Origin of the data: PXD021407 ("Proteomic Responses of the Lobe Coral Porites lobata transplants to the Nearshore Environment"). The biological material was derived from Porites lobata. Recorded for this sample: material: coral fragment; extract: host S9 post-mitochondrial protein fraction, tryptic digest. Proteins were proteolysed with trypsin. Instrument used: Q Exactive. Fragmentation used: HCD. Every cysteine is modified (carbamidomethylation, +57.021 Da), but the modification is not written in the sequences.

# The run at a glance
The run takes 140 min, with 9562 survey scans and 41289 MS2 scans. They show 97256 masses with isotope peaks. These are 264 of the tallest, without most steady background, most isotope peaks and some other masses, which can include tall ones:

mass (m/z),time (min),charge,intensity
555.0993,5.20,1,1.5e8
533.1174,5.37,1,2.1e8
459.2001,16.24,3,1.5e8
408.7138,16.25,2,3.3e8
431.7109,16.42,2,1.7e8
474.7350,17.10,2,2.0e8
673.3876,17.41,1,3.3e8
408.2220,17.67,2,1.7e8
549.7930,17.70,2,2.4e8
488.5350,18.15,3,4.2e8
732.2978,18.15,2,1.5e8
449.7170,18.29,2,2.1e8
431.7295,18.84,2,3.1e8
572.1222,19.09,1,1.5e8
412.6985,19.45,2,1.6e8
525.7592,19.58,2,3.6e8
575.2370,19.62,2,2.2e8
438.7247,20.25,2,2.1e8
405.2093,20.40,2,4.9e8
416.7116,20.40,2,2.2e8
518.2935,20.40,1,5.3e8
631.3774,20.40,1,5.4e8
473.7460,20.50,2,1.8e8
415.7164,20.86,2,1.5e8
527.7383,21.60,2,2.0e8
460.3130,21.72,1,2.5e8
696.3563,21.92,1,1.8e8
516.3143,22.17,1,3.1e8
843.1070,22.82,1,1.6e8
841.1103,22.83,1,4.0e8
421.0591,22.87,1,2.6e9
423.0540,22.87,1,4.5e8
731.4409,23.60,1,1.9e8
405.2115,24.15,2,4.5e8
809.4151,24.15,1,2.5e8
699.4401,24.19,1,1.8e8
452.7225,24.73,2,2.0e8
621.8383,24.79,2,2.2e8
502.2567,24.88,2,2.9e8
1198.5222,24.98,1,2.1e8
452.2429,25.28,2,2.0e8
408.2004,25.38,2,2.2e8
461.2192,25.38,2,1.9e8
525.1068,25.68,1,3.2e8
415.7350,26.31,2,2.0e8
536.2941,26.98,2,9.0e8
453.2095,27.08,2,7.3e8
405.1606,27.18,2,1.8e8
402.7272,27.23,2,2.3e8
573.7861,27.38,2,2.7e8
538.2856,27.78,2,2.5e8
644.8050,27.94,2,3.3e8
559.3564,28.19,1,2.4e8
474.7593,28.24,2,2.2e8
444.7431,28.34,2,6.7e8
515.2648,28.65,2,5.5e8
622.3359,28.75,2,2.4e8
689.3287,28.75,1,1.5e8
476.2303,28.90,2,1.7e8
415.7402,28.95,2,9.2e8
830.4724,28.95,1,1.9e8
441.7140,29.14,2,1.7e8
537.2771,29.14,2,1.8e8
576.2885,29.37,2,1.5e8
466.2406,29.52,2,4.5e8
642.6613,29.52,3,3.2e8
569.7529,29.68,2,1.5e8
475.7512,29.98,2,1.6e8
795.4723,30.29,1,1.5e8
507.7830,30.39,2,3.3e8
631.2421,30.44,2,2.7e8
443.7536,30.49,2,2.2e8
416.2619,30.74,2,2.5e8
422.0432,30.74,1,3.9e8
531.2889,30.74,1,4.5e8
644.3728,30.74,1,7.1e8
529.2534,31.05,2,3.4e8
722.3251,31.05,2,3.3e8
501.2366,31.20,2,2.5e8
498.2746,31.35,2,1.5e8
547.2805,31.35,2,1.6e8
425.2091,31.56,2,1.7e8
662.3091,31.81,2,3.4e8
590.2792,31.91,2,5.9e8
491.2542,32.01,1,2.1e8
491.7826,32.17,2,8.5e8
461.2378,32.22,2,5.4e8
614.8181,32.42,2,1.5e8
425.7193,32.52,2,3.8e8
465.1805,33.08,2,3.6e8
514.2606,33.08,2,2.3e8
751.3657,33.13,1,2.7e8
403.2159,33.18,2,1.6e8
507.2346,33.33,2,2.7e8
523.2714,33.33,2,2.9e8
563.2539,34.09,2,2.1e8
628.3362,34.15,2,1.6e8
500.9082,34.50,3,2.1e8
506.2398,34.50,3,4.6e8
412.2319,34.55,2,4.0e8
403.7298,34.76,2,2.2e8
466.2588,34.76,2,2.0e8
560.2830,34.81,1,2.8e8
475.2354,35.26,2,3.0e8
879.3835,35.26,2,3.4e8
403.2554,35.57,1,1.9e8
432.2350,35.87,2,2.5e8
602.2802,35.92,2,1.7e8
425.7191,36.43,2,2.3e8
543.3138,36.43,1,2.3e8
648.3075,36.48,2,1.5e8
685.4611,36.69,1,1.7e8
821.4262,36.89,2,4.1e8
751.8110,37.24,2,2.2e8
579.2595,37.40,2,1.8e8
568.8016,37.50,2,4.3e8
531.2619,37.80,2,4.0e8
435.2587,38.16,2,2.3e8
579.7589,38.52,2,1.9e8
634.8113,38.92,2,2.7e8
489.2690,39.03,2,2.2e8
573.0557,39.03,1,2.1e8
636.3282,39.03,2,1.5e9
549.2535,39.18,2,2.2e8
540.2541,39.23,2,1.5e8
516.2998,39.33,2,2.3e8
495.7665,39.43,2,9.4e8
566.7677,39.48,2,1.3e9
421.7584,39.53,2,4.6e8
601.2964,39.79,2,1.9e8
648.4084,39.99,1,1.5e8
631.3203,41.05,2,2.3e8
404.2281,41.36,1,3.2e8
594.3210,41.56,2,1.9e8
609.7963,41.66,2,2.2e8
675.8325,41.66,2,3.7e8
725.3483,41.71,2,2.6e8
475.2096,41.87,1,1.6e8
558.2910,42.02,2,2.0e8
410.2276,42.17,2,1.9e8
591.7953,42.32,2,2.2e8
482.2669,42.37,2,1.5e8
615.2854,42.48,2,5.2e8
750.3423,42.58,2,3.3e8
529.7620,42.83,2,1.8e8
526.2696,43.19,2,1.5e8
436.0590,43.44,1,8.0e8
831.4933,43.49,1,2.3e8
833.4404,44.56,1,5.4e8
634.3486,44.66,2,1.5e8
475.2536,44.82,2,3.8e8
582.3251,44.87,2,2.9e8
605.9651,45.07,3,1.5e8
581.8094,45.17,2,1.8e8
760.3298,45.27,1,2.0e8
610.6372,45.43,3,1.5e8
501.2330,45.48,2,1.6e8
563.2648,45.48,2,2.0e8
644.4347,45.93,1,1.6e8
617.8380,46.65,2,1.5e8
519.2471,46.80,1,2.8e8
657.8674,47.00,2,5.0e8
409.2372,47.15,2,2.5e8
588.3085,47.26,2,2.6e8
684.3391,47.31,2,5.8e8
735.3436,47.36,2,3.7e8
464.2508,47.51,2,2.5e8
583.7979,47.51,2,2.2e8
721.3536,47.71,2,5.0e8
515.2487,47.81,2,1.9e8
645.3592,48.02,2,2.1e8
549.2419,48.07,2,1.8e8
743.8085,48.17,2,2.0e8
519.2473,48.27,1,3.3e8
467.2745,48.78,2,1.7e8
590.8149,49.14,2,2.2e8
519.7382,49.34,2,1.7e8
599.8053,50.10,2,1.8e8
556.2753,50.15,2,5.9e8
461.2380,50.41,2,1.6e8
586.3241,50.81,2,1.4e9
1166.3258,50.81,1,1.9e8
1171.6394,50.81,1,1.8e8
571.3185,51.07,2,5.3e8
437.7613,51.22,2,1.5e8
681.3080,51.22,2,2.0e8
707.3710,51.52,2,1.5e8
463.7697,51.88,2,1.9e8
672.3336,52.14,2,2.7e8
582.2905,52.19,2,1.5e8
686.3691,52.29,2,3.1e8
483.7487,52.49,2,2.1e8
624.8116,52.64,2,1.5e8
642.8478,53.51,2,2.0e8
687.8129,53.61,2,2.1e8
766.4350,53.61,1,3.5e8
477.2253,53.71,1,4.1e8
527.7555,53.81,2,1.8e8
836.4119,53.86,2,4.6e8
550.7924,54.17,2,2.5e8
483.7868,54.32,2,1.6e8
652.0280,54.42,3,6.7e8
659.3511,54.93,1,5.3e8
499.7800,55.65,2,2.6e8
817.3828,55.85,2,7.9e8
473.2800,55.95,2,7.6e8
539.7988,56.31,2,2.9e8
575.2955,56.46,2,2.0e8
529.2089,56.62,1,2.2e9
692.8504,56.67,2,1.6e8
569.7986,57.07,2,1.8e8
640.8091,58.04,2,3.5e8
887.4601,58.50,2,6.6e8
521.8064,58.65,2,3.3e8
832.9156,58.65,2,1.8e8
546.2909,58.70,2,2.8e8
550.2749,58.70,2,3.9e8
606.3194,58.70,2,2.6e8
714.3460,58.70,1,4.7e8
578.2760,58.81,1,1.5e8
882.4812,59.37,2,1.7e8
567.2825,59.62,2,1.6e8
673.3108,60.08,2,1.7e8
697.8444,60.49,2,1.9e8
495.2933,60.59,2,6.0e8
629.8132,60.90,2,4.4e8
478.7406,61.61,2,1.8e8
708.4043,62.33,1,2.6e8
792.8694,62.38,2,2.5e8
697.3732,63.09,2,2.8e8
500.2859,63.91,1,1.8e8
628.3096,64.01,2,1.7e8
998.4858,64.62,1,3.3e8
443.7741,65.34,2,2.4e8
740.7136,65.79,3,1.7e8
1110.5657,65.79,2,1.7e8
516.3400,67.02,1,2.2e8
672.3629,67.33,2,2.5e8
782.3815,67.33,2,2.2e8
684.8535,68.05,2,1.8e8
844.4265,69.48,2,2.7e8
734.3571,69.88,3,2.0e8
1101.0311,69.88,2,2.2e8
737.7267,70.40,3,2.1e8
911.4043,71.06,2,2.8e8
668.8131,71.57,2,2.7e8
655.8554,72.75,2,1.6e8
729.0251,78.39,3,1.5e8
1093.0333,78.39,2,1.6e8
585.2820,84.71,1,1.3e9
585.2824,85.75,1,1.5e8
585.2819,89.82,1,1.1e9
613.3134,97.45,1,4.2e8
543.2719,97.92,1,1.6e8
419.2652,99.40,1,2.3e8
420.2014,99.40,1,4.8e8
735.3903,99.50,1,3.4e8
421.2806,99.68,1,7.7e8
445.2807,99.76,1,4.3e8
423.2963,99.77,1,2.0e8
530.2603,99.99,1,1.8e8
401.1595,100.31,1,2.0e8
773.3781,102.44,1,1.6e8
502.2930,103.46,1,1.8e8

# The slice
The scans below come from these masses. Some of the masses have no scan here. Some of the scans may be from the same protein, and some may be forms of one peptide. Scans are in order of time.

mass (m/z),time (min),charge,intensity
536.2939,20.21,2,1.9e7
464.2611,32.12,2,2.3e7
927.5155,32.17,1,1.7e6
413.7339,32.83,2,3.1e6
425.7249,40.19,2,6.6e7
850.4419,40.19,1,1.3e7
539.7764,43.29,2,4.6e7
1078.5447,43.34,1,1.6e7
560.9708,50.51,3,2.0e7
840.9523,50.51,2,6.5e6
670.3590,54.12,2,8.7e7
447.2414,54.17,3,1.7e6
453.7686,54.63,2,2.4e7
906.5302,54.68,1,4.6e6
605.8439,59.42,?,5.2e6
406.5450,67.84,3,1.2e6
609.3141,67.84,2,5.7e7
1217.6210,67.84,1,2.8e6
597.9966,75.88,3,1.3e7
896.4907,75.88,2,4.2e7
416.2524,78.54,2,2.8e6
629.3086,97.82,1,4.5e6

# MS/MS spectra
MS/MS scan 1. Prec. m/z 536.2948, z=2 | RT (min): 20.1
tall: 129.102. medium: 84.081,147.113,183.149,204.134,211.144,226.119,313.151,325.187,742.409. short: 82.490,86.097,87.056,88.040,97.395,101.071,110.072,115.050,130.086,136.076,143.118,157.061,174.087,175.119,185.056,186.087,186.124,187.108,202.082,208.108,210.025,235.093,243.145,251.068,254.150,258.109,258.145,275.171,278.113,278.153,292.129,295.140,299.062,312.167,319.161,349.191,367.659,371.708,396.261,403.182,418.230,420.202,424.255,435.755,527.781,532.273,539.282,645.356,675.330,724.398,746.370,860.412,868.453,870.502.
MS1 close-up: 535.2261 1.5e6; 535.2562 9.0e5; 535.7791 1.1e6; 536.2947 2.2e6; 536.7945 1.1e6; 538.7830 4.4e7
ID: SNKPINVDGK
ID confidence: very strong
Interpreted peaks: [(147.113, "y1"), (204.134, "y2"), (319.161, "y3"), (418.230, "y4"), (532.273, "y5"), (645.356, "y6"), (742.409, "y7"), (371.708, "y7++"), (870.502, "y8"), (435.755, "y8++"), (202.082, "b2"), (868.453, "b8"), (129.102, "y1-H2O"), (130.086, "y1-NH3"), (186.124, "y2-H2O"), (187.108, "y2-NH3"), (724.398, "y7-H2O"), (185.056, "b2-NH3"), (312.167, "b3-H2O"), (313.151, "b3-NH3"), (174.087, "a2"), (527.781, "parent-NH3++"), (325.187, "internal PIN"), (424.255, "internal PINV"), (539.282, "internal PINVD"), (84.081, "imm K-NH3"), (86.097, "imm L/I"), (87.056, "imm N"), (88.040, "imm D")]

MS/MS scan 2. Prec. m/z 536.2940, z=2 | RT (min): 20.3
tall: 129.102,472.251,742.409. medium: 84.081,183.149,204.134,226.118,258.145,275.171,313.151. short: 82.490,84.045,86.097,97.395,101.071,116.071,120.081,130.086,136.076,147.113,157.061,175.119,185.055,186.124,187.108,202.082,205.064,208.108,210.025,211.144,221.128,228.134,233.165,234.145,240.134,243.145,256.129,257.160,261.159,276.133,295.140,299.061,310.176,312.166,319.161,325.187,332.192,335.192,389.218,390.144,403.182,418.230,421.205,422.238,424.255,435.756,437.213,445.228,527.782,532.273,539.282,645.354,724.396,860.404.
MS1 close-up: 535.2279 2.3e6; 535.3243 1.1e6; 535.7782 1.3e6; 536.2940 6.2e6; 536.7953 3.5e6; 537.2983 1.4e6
The same precursor as scan 1 and at about the same time. Recurring here: that scan's y1, y2, y3, y4, y5, y6, y7 and y8++.
ID: SNKPINVDGK
ID confidence: very strong
Interpreted peaks: [(147.113, "y1"), (204.134, "y2"), (319.161, "y3"), (418.230, "y4"), (532.273, "y5"), (645.354, "y6"), (742.409, "y7"), (435.756, "y8++"), (202.082, "b2"), (129.102, "y1-H2O"), (130.086, "y1-NH3"), (186.124, "y2-H2O"), (187.108, "y2-NH3"), (724.396, "y7-H2O"), (185.055, "b2-NH3"), (312.166, "b3-H2O"), (313.151, "b3-NH3"), (527.782, "parent-NH3++"), (325.187, "internal PIN"), (424.255, "internal PINV"), (539.282, "internal PINVD"), (84.081, "imm K-NH3"), (86.097, "imm L/I")]

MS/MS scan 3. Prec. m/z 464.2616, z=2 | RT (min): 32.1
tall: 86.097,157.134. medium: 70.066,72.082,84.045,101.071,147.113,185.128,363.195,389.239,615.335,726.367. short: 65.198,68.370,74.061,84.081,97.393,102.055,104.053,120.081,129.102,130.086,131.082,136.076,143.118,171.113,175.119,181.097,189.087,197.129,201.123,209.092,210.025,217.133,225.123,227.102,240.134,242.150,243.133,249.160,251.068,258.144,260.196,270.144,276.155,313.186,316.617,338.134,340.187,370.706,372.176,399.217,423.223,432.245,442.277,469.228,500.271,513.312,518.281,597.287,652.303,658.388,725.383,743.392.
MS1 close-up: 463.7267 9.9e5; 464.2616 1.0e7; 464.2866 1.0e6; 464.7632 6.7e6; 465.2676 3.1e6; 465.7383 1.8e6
ID: AIQPELEK
ID confidence: very strong
Interpreted peaks: [(147.113, "y1"), (276.155, "y2"), (389.239, "y3"), (518.281, "y4"), (615.335, "y5"), (743.392, "y6"), (185.128, "b2"), (313.186, "b3"), (129.102, "y1-H2O"), (130.086, "y1-NH3"), (258.144, "y2-H2O"), (500.271, "y4-H2O"), (725.383, "y6-H2O"), (726.367, "y6-NH3"), (363.195, "y6-H2O++"), (157.134, "a2"), (209.092, "internal PE-H2O"), (225.123, "internal EL-H2O"), (227.102, "internal PE"), (242.150, "internal IQ"), (243.133, "internal EL"), (340.187, "internal PEL"), (372.176, "internal ELE"), (469.228, "internal PELE"), (70.066, "imm P"), (84.045, "imm E-H2O"), (84.081, "imm K-NH3"), (86.097, "imm L/I"), (101.071, "imm Q"), (102.055, "imm E")]

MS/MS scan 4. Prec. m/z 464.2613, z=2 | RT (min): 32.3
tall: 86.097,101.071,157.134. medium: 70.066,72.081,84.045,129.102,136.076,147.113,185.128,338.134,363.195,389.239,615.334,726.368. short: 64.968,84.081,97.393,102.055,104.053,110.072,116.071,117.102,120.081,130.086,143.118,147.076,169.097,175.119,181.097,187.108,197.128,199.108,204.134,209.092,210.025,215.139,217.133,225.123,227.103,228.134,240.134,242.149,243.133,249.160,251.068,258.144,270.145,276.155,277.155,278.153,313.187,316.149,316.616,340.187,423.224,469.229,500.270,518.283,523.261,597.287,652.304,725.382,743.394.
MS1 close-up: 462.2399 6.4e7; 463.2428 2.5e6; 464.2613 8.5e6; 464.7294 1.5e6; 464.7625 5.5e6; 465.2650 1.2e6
The same precursor as scan 3 and at about the same time. Shared peaks include scan 3's b2, b3, y1, y2, y3, y4, y5 and y6.
ID: AIQPELEK
ID confidence: very strong
Interpreted peaks: [(147.113, "y1"), (276.155, "y2"), (389.239, "y3"), (518.283, "y4"), (615.334, "y5"), (743.394, "y6"), (185.128, "b2"), (313.187, "b3"), (129.102, "y1-H2O"), (130.086, "y1-NH3"), (258.144, "y2-H2O"), (500.270, "y4-H2O"), (725.382, "y6-H2O"), (726.368, "y6-NH3"), (363.195, "y6-H2O++"), (157.134, "a2"), (199.108, "internal PE-CO"), (209.092, "internal PE-H2O"), (215.139, "internal EL-CO"), (225.123, "internal EL-H2O"), (227.103, "internal PE"), (242.149, "internal IQ"), (243.133, "internal EL"), (340.187, "internal PEL"), (469.229, "internal PELE"), (70.066, "imm P"), (84.045, "imm E-H2O"), (84.081, "imm K-NH3"), (86.097, "imm L/I"), (101.071, "imm Q"), (102.055, "imm E")]

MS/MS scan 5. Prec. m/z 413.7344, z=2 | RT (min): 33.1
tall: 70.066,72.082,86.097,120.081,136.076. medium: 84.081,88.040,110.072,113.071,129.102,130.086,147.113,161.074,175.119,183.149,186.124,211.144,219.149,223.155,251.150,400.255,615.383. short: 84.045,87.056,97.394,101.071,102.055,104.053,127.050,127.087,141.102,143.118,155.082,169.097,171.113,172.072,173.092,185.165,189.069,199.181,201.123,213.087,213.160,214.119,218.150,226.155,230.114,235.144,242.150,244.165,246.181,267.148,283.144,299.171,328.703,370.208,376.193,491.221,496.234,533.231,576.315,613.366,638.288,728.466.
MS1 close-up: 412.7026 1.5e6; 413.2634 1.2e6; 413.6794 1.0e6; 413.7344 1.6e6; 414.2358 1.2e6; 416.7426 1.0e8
ID: HLMNLAK
ID confidence: strong
Interpreted peaks: [(147.113, "y1"), (218.150, "y2"), (576.315, "y5"), (251.150, "b2"), (496.234, "b4"), (129.102, "y1-H2O"), (130.086, "y1-NH3"), (201.123, "y2-NH3"), (223.155, "a2"), (299.171, "internal NLA"), (84.081, "imm K-NH3"), (86.097, "imm L/I"), (87.056, "imm N"), (104.053, "imm M"), (110.072, "imm H")]

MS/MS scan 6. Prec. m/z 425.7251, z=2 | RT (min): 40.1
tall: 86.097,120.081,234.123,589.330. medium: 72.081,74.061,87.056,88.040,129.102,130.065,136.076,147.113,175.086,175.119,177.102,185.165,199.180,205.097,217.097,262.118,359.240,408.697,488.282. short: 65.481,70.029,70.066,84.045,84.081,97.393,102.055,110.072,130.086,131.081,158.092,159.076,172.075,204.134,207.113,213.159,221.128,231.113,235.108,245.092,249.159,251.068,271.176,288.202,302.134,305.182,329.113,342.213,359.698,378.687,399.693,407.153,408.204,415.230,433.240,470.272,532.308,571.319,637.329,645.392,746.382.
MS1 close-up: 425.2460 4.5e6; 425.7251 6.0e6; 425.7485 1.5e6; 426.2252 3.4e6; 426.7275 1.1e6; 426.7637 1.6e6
ID: NFTEALR
ID confidence: very strong
Interpreted peaks: [(175.119, "y1"), (288.202, "y2"), (359.240, "y3"), (488.282, "y4"), (589.330, "y5"), (262.118, "b2"), (158.092, "y1-NH3"), (271.176, "y2-NH3"), (342.213, "y3-NH3"), (470.272, "y4-H2O"), (571.319, "y5-H2O"), (359.698, "y6-H2O++"), (245.092, "b2-NH3"), (87.056, "a1"), (234.123, "a2"), (302.134, "internal TEA"), (74.061, "imm T"), (84.045, "imm E-H2O"), (86.097, "imm L/I"), (102.055, "imm E"), (120.081, "imm F")]

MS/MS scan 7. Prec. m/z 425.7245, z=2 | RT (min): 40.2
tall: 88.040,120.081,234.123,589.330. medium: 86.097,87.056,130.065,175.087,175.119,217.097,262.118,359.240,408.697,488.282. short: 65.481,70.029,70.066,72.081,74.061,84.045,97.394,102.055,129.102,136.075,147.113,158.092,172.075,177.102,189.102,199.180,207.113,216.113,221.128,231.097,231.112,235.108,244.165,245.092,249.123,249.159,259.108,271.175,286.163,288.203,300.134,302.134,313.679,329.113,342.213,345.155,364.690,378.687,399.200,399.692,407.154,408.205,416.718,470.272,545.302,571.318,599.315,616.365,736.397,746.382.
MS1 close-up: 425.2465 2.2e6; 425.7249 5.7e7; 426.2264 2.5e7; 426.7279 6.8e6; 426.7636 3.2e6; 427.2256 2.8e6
Same precursor as scan 6 and at about the same time. The peaks in common include scan 6's b2, y1, y2, y3, y4 and y5.
ID: NFTEALR
ID confidence: very strong
Interpreted peaks: [(175.119, "y1"), (288.203, "y2"), (359.240, "y3"), (488.282, "y4"), (589.330, "y5"), (736.397, "y6"), (262.118, "b2"), (158.092, "y1-NH3"), (271.175, "y2-NH3"), (342.213, "y3-NH3"), (470.272, "y4-H2O"), (571.318, "y5-H2O"), (286.163, "y5-H2O++"), (245.092, "b2-NH3"), (345.155, "b3-H2O"), (87.056, "a1"), (234.123, "a2"), (416.718, "parent-H2O++"), (221.128, "internal FT-CO"), (231.097, "internal TE"), (231.112, "internal FT-H2O"), (249.123, "internal FT"), (302.134, "internal TEA"), (74.061, "imm T"), (84.045, "imm E-H2O"), (86.097, "imm L/I"), (102.055, "imm E"), (120.081, "imm F")]

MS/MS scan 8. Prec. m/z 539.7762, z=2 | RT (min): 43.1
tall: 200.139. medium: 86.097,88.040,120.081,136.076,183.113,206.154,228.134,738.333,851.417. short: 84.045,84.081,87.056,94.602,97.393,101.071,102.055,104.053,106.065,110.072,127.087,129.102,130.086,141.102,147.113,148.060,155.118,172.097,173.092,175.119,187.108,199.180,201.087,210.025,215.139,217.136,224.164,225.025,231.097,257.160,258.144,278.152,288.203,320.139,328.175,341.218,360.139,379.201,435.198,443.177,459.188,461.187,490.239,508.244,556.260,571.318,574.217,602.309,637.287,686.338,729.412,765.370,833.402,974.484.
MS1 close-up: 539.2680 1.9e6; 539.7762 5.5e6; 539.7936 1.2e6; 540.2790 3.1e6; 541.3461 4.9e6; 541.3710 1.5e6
ID: NIITEETMK
ID confidence: very strong
Interpreted peaks: [(147.113, "y1"), (278.152, "y2"), (379.201, "y3"), (508.244, "y4"), (637.287, "y5"), (738.333, "y6"), (851.417, "y7"), (228.134, "b2"), (341.218, "b3"), (129.102, "y1-H2O"), (130.086, "y1-NH3"), (833.402, "y7-H2O"), (87.056, "a1"), (200.139, "a2"), (215.139, "internal IT"), (231.097, "internal TE"), (360.139, "internal TEE"), (461.187, "internal TEET"), (84.045, "imm E-H2O"), (84.081, "imm K-NH3"), (86.097, "imm L/I"), (102.055, "imm E"), (104.053, "imm M")]

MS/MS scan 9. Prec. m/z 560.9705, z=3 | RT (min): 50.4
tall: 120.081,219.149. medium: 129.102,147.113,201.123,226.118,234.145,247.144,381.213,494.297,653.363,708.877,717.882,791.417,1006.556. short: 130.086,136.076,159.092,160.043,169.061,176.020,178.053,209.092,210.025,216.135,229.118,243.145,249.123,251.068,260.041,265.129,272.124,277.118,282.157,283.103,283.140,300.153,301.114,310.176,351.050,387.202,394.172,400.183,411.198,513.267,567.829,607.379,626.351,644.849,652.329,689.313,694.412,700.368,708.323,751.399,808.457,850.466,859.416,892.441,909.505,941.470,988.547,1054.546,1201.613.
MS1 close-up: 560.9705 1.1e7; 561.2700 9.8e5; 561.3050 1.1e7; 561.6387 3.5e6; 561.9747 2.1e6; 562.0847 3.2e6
ID: VFEGNKPTNSILFSK
ID confidence: very strong
Interpreted peaks: [(147.113, "y1"), (234.145, "y2"), (381.213, "y3"), (494.297, "y4"), (607.379, "y5"), (694.412, "y6"), (808.457, "y7"), (909.505, "y8"), (1006.556, "y9"), (567.829, "y10++"), (653.363, "y12++"), (717.882, "y13++"), (791.417, "y14++"), (247.144, "b2"), (129.102, "y1-H2O"), (130.086, "y1-NH3"), (216.135, "y2-H2O"), (988.547, "y9-H2O"), (644.849, "y12-NH3++"), (708.877, "y13-H2O++"), (219.149, "a2"), (201.123, "internal SI"), (243.145, "internal NK"), (249.123, "internal FE-CO"), (277.118, "internal FE"), (283.103, "internal EGN-H2O"), (301.114, "internal EGN"), (400.183, "internal PTNS"), (513.267, "internal PTNSI"), (626.351, "internal PTNSIL"), (120.081, "imm F")]

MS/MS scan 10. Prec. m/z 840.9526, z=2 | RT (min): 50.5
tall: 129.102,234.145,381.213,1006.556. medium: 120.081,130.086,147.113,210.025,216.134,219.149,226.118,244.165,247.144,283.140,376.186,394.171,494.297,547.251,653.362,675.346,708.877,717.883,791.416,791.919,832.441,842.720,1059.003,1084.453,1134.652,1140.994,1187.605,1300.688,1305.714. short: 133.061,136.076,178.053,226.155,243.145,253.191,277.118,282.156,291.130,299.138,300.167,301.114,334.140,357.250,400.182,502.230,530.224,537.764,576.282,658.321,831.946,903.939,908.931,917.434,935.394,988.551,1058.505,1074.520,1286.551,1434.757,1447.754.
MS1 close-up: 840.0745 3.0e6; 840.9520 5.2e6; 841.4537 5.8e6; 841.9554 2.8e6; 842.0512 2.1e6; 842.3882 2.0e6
The same neutral mass as scan 9, at another charge and at about the same time. The peaks in common include that scan's y1, y2, y3, y4, y9, y12++, y13++ and y14++.
ID: VFEGNKPTNSILFSK
ID confidence: very strong
Interpreted peaks: [(147.113, "y1"), (234.145, "y2"), (381.213, "y3"), (494.297, "y4"), (1006.556, "y9"), (1134.652, "y10"), (1305.714, "y12"), (653.362, "y12++"), (1434.757, "y13"), (717.883, "y13++"), (791.416, "y14++"), (247.144, "b2"), (376.186, "b3"), (547.251, "b5"), (675.346, "b6"), (1074.520, "b10"), (537.764, "b10++"), (1187.605, "b11"), (1300.688, "b12"), (1447.754, "b13"), (129.102, "y1-H2O"), (130.086, "y1-NH3"), (216.134, "y2-H2O"), (988.551, "y9-H2O"), (708.877, "y13-H2O++"), (530.224, "b5-NH3"), (658.321, "b6-NH3"), (219.149, "a2"), (831.946, "parent-H2O++"), (832.441, "parent-NH3++"), (226.155, "internal KP"), (243.145, "internal NK"), (277.118, "internal FE"), (300.167, "internal GNK"), (301.114, "internal EGN"), (334.140, "internal FEG"), (400.182, "internal PTNS"), (120.081, "imm F"), (791.919, "y14++ 13C")]

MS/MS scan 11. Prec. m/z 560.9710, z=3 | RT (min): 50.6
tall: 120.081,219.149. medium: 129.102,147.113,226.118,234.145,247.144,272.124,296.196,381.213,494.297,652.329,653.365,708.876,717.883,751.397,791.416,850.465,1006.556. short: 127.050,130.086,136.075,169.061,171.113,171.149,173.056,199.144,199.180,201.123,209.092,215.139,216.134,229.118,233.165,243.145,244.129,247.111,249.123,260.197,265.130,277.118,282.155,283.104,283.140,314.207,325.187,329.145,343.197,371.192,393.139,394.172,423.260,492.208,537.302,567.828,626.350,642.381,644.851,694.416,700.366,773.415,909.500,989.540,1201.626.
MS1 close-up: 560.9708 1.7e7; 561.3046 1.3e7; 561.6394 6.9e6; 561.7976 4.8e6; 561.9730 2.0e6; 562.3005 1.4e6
The same neutral mass as scan 10, in a different charge state and at about the same time. Shared peaks include that scan's y1, y2, y3, y4, y9, y12++, y13++ and y14++.
ID: VFEGNKPTNSILFSK
ID confidence: very strong
Interpreted peaks: [(147.113, "y1"), (234.145, "y2"), (381.213, "y3"), (494.297, "y4"), (694.416, "y6"), (909.500, "y8"), (1006.556, "y9"), (567.828, "y10++"), (653.365, "y12++"), (717.883, "y13++"), (791.416, "y14++"), (247.144, "b2"), (129.102, "y1-H2O"), (130.086, "y1-NH3"), (216.134, "y2-H2O"), (644.851, "y12-NH3++"), (708.876, "y13-H2O++"), (219.149, "a2"), (201.123, "internal SI"), (243.145, "internal NK"), (249.123, "internal FE-CO"), (277.118, "internal FE"), (296.196, "internal SIL-H2O"), (314.207, "internal SIL"), (626.350, "internal PTNSIL"), (120.081, "imm F")]

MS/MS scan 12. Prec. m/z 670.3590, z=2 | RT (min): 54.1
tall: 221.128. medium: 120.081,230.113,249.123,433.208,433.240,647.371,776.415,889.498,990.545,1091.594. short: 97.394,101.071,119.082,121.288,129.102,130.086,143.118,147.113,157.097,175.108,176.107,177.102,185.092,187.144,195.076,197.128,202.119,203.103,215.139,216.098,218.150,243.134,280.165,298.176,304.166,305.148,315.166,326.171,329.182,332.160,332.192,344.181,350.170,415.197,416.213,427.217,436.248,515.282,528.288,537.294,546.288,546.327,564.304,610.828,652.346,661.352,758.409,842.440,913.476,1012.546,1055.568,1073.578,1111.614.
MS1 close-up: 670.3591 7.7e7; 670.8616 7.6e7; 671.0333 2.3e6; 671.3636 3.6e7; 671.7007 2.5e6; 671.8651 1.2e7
ID: TFTTIETITNAK
ID confidence: very strong
Interpreted peaks: [(147.113, "y1"), (218.150, "y2"), (332.192, "y3"), (433.240, "y4"), (546.327, "y5"), (647.371, "y6"), (776.415, "y7"), (889.498, "y8"), (990.545, "y9"), (1091.594, "y10"), (249.123, "b2"), (350.170, "b3"), (564.304, "b5"), (129.102, "y1-H2O"), (130.086, "y1-NH3"), (315.166, "y3-NH3"), (416.213, "y4-NH3"), (758.409, "y7-H2O"), (436.248, "y8-H2O++"), (1073.578, "y10-H2O"), (537.294, "y10-H2O++"), (610.828, "y11-H2O++"), (332.160, "b3-H2O"), (433.208, "b4-H2O"), (546.288, "b5-H2O"), (221.128, "a2"), (661.352, "parent-H2O++"), (175.108, "internal TT-CO"), (185.092, "internal TT-H2O"), (187.144, "internal TI-CO"), (197.128, "internal TI-H2O"), (203.103, "internal TT"), (215.139, "internal TI"), (216.098, "internal TN"), (243.134, "internal IE"), (326.171, "internal TIE-H2O"), (344.181, "internal TIE"), (120.081, "imm F")]
Likely interfering peptide: TQVVAGTNYFIK, charge 2, m/z 670.86; its peaks: b2 230.113, b3 329.182, y7 842.440, y8 913.476, y9 1012.546, y10 1111.614

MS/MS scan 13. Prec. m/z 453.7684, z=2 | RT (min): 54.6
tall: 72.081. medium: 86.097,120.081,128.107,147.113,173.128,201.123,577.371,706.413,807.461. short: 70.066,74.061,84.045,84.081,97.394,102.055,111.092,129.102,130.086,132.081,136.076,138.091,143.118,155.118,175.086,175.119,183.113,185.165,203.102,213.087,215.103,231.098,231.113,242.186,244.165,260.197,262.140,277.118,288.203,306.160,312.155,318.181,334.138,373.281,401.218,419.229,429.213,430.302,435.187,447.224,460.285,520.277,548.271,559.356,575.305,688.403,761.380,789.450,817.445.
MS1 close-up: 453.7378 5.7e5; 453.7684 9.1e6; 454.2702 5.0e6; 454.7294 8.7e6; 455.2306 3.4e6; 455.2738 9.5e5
ID: VTEFGILK
ID confidence: very strong
Interpreted peaks: [(147.113, "y1"), (260.197, "y2"), (373.281, "y3"), (430.302, "y4"), (577.371, "y5"), (706.413, "y6"), (807.461, "y7"), (201.123, "b2"), (129.102, "y1-H2O"), (130.086, "y1-NH3"), (242.186, "y2-H2O"), (688.403, "y6-H2O"), (789.450, "y7-H2O"), (183.113, "b2-H2O"), (312.155, "b3-H2O"), (173.128, "a2"), (203.102, "internal TE-CO"), (213.087, "internal TE-H2O"), (231.098, "internal TE"), (277.118, "internal EF"), (318.181, "internal FGI"), (334.138, "internal EFG"), (435.187, "internal TEFG"), (447.224, "internal EFGI"), (72.081, "imm V"), (74.061, "imm T"), (84.045, "imm E-H2O"), (84.081, "imm K-NH3"), (86.097, "imm L/I"), (102.055, "imm E"), (120.081, "imm F")]

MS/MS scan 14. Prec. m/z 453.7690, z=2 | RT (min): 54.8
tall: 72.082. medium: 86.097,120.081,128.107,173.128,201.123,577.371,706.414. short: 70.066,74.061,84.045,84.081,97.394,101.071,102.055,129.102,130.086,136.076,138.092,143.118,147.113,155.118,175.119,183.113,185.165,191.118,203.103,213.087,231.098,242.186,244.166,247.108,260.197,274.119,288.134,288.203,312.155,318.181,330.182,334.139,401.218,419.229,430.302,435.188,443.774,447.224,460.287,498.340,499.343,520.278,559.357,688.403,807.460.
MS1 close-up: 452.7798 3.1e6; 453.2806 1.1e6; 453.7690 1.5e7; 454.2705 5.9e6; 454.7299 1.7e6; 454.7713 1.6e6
Same precursor as scan 13 and at about the same time. The peaks in common include that scan's b2, y1, y2, y4, y5, y6 and y7.
ID: VTEFGILK
ID confidence: very strong
Interpreted peaks: [(147.113, "y1"), (260.197, "y2"), (430.302, "y4"), (577.371, "y5"), (706.414, "y6"), (807.460, "y7"), (201.123, "b2"), (129.102, "y1-H2O"), (130.086, "y1-NH3"), (242.186, "y2-H2O"), (688.403, "y6-H2O"), (183.113, "b2-H2O"), (312.155, "b3-H2O"), (173.128, "a2"), (203.103, "internal TE-CO"), (213.087, "internal TE-H2O"), (231.098, "internal TE"), (318.181, "internal FGI"), (334.139, "internal EFG"), (435.188, "internal TEFG"), (447.224, "internal EFGI"), (72.082, "imm V"), (74.061, "imm T"), (84.045, "imm E-H2O"), (84.081, "imm K-NH3"), (86.097, "imm L/I"), (102.055, "imm E"), (120.081, "imm F")]

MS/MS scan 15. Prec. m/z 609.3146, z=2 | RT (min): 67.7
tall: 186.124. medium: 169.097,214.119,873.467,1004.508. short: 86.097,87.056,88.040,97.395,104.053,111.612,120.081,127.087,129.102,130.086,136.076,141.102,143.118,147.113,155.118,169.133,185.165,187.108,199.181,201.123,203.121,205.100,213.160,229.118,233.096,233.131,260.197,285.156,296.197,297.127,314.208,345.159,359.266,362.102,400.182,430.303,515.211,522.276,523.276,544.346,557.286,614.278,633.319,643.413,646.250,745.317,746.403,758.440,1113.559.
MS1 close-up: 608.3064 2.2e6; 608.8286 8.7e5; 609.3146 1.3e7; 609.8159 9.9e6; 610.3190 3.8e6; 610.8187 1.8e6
ID: NVMDDVNAVLK
ID confidence: very strong
Interpreted peaks: [(147.113, "y1"), (260.197, "y2"), (359.266, "y3"), (430.303, "y4"), (544.346, "y5"), (643.413, "y6"), (758.440, "y7"), (873.467, "y8"), (1004.508, "y9"), (214.119, "b2"), (345.159, "b3"), (129.102, "y1-H2O"), (130.086, "y1-NH3"), (87.056, "a1"), (186.124, "a2"), (185.165, "internal VL-CO"), (213.160, "internal VL"), (285.156, "internal VNA"), (362.102, "internal MDD"), (400.182, "internal DVNA"), (86.097, "imm L/I"), (88.040, "imm D"), (104.053, "imm M")]

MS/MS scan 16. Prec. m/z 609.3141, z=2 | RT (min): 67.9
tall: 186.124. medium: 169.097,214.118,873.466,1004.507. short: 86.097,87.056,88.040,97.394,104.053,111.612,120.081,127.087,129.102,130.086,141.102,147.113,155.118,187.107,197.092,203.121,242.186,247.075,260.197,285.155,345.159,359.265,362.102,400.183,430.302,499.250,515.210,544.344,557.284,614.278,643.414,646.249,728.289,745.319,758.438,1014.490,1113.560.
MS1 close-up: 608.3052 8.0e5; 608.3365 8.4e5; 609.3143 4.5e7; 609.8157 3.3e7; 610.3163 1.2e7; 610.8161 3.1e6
Same precursor as scan 15 and at about the same time. The peaks in common include scan 15's y2, y3, y4, y5, y6, y7, y8 and y9.
ID: NVMDDVNAVLK
ID confidence: very strong
Interpreted peaks: [(147.113, "y1"), (260.197, "y2"), (359.265, "y3"), (430.302, "y4"), (544.344, "y5"), (643.414, "y6"), (758.438, "y7"), (873.466, "y8"), (1004.507, "y9"), (214.118, "b2"), (345.159, "b3"), (129.102, "y1-H2O"), (130.086, "y1-NH3"), (242.186, "y2-H2O"), (197.092, "b2-NH3"), (87.056, "a1"), (186.124, "a2"), (247.075, "internal MD"), (285.155, "internal VNA"), (362.102, "internal MDD"), (400.183, "internal DVNA"), (86.097, "imm L/I"), (88.040, "imm D"), (104.053, "imm M")]

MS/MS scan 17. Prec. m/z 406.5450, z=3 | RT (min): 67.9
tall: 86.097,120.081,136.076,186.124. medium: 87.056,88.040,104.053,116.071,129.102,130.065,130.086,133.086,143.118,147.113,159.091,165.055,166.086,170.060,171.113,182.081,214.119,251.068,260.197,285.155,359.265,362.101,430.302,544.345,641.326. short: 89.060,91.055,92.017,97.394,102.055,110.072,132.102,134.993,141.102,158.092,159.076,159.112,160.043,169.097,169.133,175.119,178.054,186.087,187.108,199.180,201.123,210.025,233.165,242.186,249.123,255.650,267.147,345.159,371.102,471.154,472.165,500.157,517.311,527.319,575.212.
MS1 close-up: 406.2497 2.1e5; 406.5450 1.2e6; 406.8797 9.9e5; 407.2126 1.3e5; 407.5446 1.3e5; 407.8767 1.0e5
The same neutral mass as scan 16, in a different charge state and at about the same time. The peaks in common include that scan's b2, b3, y1, y2, y3, y4 and y5.
ID: NVMDDVNAVLK
ID confidence: very strong
Interpreted peaks: [(147.113, "y1"), (260.197, "y2"), (359.265, "y3"), (430.302, "y4"), (544.345, "y5"), (214.119, "b2"), (345.159, "b3"), (575.212, "b5"), (129.102, "y1-H2O"), (130.086, "y1-NH3"), (242.186, "y2-H2O"), (527.319, "y5-NH3"), (87.056, "a1"), (186.124, "a2"), (285.155, "internal VNA"), (362.101, "internal MDD"), (86.097, "imm L/I"), (88.040, "imm D"), (104.053, "imm M")]

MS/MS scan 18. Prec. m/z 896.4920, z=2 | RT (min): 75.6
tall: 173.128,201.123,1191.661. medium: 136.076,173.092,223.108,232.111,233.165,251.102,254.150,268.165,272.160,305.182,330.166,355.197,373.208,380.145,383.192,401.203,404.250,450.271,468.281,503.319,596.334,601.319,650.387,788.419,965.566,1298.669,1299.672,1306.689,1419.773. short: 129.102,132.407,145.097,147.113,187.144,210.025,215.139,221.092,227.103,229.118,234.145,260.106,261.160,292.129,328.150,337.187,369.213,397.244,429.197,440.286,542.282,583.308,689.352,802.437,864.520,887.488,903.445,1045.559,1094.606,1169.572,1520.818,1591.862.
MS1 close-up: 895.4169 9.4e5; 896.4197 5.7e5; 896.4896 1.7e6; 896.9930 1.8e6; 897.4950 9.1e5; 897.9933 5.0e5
ID: TVATLDPETTLFVVASK
ID confidence: very strong
Interpreted peaks: [(147.113, "y1"), (234.145, "y2"), (305.182, "y3"), (404.250, "y4"), (503.319, "y5"), (650.387, "y6"), (864.520, "y8"), (965.566, "y9"), (1094.606, "y10"), (1191.661, "y11"), (596.334, "y11++"), (1306.689, "y12"), (1419.773, "y13"), (1520.818, "y14"), (1591.862, "y15"), (201.123, "b2"), (272.160, "b3"), (373.208, "b4"), (601.319, "b6"), (129.102, "y1-H2O"), (254.150, "b3-H2O"), (355.197, "b4-H2O"), (468.281, "b5-H2O"), (583.308, "b6-H2O"), (173.128, "a2"), (887.488, "parent-H2O++"), (145.097, "internal AT-CO"), (173.092, "internal AT"), (187.144, "internal TL-CO"), (215.139, "internal TL"), (227.103, "internal PE"), (229.118, "internal LD"), (233.165, "internal LF-CO"), (261.160, "internal LF"), (328.150, "internal PET"), (330.166, "internal TLD"), (401.203, "internal ATLD"), (429.197, "internal PETT"), (542.282, "internal PETTL"), (689.352, "internal PETTLF")]

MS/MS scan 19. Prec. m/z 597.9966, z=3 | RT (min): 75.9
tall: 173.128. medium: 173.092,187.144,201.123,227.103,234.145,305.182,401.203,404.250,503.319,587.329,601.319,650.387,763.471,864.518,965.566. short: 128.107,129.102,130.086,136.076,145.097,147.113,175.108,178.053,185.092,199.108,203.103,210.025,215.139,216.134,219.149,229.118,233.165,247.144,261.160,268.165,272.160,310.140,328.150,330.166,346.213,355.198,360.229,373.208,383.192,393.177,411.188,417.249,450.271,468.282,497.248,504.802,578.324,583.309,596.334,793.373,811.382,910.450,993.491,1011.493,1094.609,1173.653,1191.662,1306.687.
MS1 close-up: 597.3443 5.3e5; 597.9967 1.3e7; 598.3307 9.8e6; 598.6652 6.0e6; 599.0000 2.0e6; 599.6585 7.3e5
Same neutral mass as scan 18, at another charge and at about the same time. Shared peaks include that scan's y5, y6, y8, y9, y10, y11, y11++ and y12.
ID: TVATLDPETTLFVVASK
ID confidence: very strong
Interpreted peaks: [(147.113, "y1"), (234.145, "y2"), (305.182, "y3"), (404.250, "y4"), (503.319, "y5"), (650.387, "y6"), (763.471, "y7"), (864.518, "y8"), (965.566, "y9"), (1094.609, "y10"), (1191.662, "y11"), (596.334, "y11++"), (1306.687, "y12"), (201.123, "b2"), (272.160, "b3"), (373.208, "b4"), (601.319, "b6"), (129.102, "y1-H2O"), (130.086, "y1-NH3"), (216.134, "y2-H2O"), (1173.653, "y11-H2O"), (587.329, "y11-H2O++"), (355.198, "b4-H2O"), (468.282, "b5-H2O"), (583.309, "b6-H2O"), (910.450, "b9-H2O"), (1011.493, "b10-H2O"), (173.128, "a2"), (145.097, "internal AT-CO"), (173.092, "internal AT"), (175.108, "internal TT-CO"), (185.092, "internal TT-H2O"), (187.144, "internal TL-CO"), (199.108, "internal PE-CO"), (203.103, "internal TT"), (215.139, "internal TL"), (219.149, "internal FV-CO"), (227.103, "internal PE"), (229.118, "internal LD"), (233.165, "internal LF-CO"), (247.144, "internal FV"), (261.160, "internal LF"), (310.140, "internal PET-H2O"), (328.150, "internal PET"), (330.166, "internal TLD"), (346.213, "internal FVV"), (360.229, "internal LFV"), (401.203, "internal ATLD"), (417.249, "internal FVVA")]

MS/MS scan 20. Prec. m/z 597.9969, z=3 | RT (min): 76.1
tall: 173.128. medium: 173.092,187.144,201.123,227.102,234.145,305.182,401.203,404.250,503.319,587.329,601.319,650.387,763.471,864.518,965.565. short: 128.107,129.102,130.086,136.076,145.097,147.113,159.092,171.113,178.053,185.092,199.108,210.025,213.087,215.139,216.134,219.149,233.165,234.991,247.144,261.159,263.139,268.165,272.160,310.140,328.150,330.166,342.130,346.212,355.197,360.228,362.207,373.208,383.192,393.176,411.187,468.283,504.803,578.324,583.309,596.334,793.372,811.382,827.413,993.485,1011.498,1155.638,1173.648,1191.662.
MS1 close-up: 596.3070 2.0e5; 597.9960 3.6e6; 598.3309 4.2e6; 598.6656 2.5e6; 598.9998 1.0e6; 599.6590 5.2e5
Same neutral mass as scan 18, in a different charge state and at about the same time. Shared peaks include that scan's y3, y4, y5, y6, y8, y9, y11 and y11++.
ID: TVATLDPETTLFVVASK
ID confidence: very strong
Interpreted peaks: [(147.113, "y1"), (234.145, "y2"), (305.182, "y3"), (404.250, "y4"), (503.319, "y5"), (650.387, "y6"), (763.471, "y7"), (864.518, "y8"), (965.565, "y9"), (1191.662, "y11"), (596.334, "y11++"), (201.123, "b2"), (272.160, "b3"), (373.208, "b4"), (601.319, "b6"), (827.413, "b8"), (129.102, "y1-H2O"), (130.086, "y1-NH3"), (216.134, "y2-H2O"), (1173.648, "y11-H2O"), (587.329, "y11-H2O++"), (355.197, "b4-H2O"), (468.283, "b5-H2O"), (583.309, "b6-H2O"), (1011.498, "b10-H2O"), (173.128, "a2"), (145.097, "internal AT-CO"), (171.113, "internal VA"), (173.092, "internal AT"), (185.092, "internal DP-CO"), (187.144, "internal TL-CO"), (199.108, "internal PE-CO"), (213.087, "internal DP"), (215.139, "internal TL"), (219.149, "internal FV-CO"), (227.102, "internal PE"), (233.165, "internal LF-CO"), (247.144, "internal FV"), (261.159, "internal LF"), (310.140, "internal PET-H2O"), (328.150, "internal PET"), (330.166, "internal TLD"), (342.130, "internal DPE"), (346.212, "internal FVV"), (360.228, "internal LFV"), (362.207, "internal TLF"), (401.203, "internal ATLD")]

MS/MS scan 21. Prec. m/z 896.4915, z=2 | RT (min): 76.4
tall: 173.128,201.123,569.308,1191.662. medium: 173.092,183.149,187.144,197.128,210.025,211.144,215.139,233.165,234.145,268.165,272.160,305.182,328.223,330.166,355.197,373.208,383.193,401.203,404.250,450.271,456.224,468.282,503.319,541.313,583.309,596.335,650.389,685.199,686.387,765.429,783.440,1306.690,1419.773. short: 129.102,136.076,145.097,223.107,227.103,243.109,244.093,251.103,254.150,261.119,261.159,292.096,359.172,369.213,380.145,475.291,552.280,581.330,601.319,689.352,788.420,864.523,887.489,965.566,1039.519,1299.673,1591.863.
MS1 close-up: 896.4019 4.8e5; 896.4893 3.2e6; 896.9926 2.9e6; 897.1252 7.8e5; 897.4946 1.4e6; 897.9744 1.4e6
The same neutral mass as scan 20, in a different charge state and at about the same time. Shared peaks include that scan's y3, y4, y5, y6, y8, y9, y11 and y11++.
ID: TVATLDPETTLFVVASK
ID confidence: very strong
Interpreted peaks: [(234.145, "y2"), (305.182, "y3"), (404.250, "y4"), (503.319, "y5"), (650.389, "y6"), (864.523, "y8"), (965.566, "y9"), (1191.662, "y11"), (596.335, "y11++"), (1306.690, "y12"), (1419.773, "y13"), (1591.863, "y15"), (201.123, "b2"), (272.160, "b3"), (373.208, "b4"), (601.319, "b6"), (129.102, "y1-H2O"), (254.150, "b3-H2O"), (355.197, "b4-H2O"), (468.282, "b5-H2O"), (583.309, "b6-H2O"), (173.128, "a2"), (887.489, "parent-H2O++"), (145.097, "internal AT-CO"), (173.092, "internal AT"), (187.144, "internal TL-CO"), (197.128, "internal TL-H2O"), (215.139, "internal TL"), (227.103, "internal PE"), (233.165, "internal LF-CO"), (261.159, "internal LF"), (330.166, "internal TLD"), (401.203, "internal ATLD"), (689.352, "internal PETTLF")]

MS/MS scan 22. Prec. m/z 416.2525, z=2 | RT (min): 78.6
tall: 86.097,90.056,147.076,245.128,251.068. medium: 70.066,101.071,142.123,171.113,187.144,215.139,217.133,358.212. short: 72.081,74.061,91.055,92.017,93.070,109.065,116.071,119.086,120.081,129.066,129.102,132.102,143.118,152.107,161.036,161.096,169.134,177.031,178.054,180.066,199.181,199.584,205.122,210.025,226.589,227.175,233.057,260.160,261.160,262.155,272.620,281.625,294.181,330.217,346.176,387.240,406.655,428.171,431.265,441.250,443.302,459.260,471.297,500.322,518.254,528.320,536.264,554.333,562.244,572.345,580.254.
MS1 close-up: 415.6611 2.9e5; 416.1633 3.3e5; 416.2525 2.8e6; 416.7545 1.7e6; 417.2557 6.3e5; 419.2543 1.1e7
ID: LTPFILGA
ID confidence: strong
Interpreted peaks: [(90.056, "y1"), (147.076, "y2"), (260.160, "y3"), (215.139, "b2"), (459.260, "b4"), (572.345, "b5"), (129.066, "y2-H2O"), (294.181, "b3-H2O"), (441.250, "b4-H2O"), (554.333, "b5-H2O"), (187.144, "a2"), (431.265, "a4"), (143.118, "internal LG-CO"), (171.113, "internal LG"), (199.181, "internal IL-CO"), (217.133, "internal PF-CO"), (227.175, "internal IL"), (245.128, "internal PF"), (261.160, "internal FI"), (346.176, "internal TPF"), (358.212, "internal PFI"), (471.297, "internal PFIL"), (528.320, "internal PFILG"), (70.066, "imm P"), (74.061, "imm T"), (86.097, "imm L/I"), (120.081, "imm F")]

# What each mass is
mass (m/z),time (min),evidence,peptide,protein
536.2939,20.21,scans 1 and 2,SNKPINVDGK,Glucose-6-phosphate isomerase (A0ABN8P0V6)
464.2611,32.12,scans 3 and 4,AIQPELEK,Glucose-6-phosphate isomerase (A0ABN8P0V6)
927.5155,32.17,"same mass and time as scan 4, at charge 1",AIQPELEK,Glucose-6-phosphate isomerase (A0ABN8P0V6)
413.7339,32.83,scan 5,HLMNLAK,Glucose-6-phosphate isomerase (A0ABN8P0V6)
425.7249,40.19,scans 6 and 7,NFTEALR,Glucose-6-phosphate isomerase (A0ABN8P0V6)
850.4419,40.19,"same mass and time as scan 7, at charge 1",NFTEALR,Glucose-6-phosphate isomerase (A0ABN8P0V6)
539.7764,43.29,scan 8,NIITEETMK,Glucose-6-phosphate isomerase (A0ABN8P0V6)
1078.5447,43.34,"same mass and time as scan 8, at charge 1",NIITEETMK,Glucose-6-phosphate isomerase (A0ABN8P0V6)
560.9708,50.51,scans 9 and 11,VFEGNKPTNSILFSK,Glucose-6-phosphate isomerase (A0ABN8P0V6)
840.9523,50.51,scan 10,VFEGNKPTNSILFSK,Glucose-6-phosphate isomerase (A0ABN8P0V6)
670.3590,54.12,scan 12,TFTTIETITNAK,Glucose-6-phosphate isomerase (A0ABN8P0V6)
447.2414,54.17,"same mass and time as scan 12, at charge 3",TFTTIETITNAK,Glucose-6-phosphate isomerase (A0ABN8P0V6)
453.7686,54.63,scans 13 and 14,VTEFGILK,Glucose-6-phosphate isomerase (A0ABN8P0V6)
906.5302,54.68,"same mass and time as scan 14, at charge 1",VTEFGILK,Glucose-6-phosphate isomerase (A0ABN8P0V6)
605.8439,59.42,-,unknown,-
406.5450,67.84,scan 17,NVMDDVNAVLK,Glucose-6-phosphate isomerase (A0ABN8P0V6)
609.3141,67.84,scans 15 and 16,NVMDDVNAVLK,Glucose-6-phosphate isomerase (A0ABN8P0V6)
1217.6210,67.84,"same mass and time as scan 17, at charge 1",NVMDDVNAVLK,Glucose-6-phosphate isomerase (A0ABN8P0V6)
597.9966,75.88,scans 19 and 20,TVATLDPETTLFVVASK,Glucose-6-phosphate isomerase (A0ABN8P0V6)
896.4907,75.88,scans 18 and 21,TVATLDPETTLFVVASK,Glucose-6-phosphate isomerase (A0ABN8P0V6)
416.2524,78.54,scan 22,LTPFILGA,Glucose-6-phosphate isomerase (A0ABN8P0V6)
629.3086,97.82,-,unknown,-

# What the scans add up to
- Scans 1, 2, 3, 4, 5, 6, 7, 8, 9, 10, 11, 12, 13, 14, 15, 16, 17, 18, 19, 20, 21 and 22: 11 peptides of Glucose-6-phosphate isomerase (PLOB_00034499, A0ABN8P0V6). These scans cover residues 58-73, 107-127, 131-137, 195-223, 253-260, 467-489 and 524-531 of its 555 residues.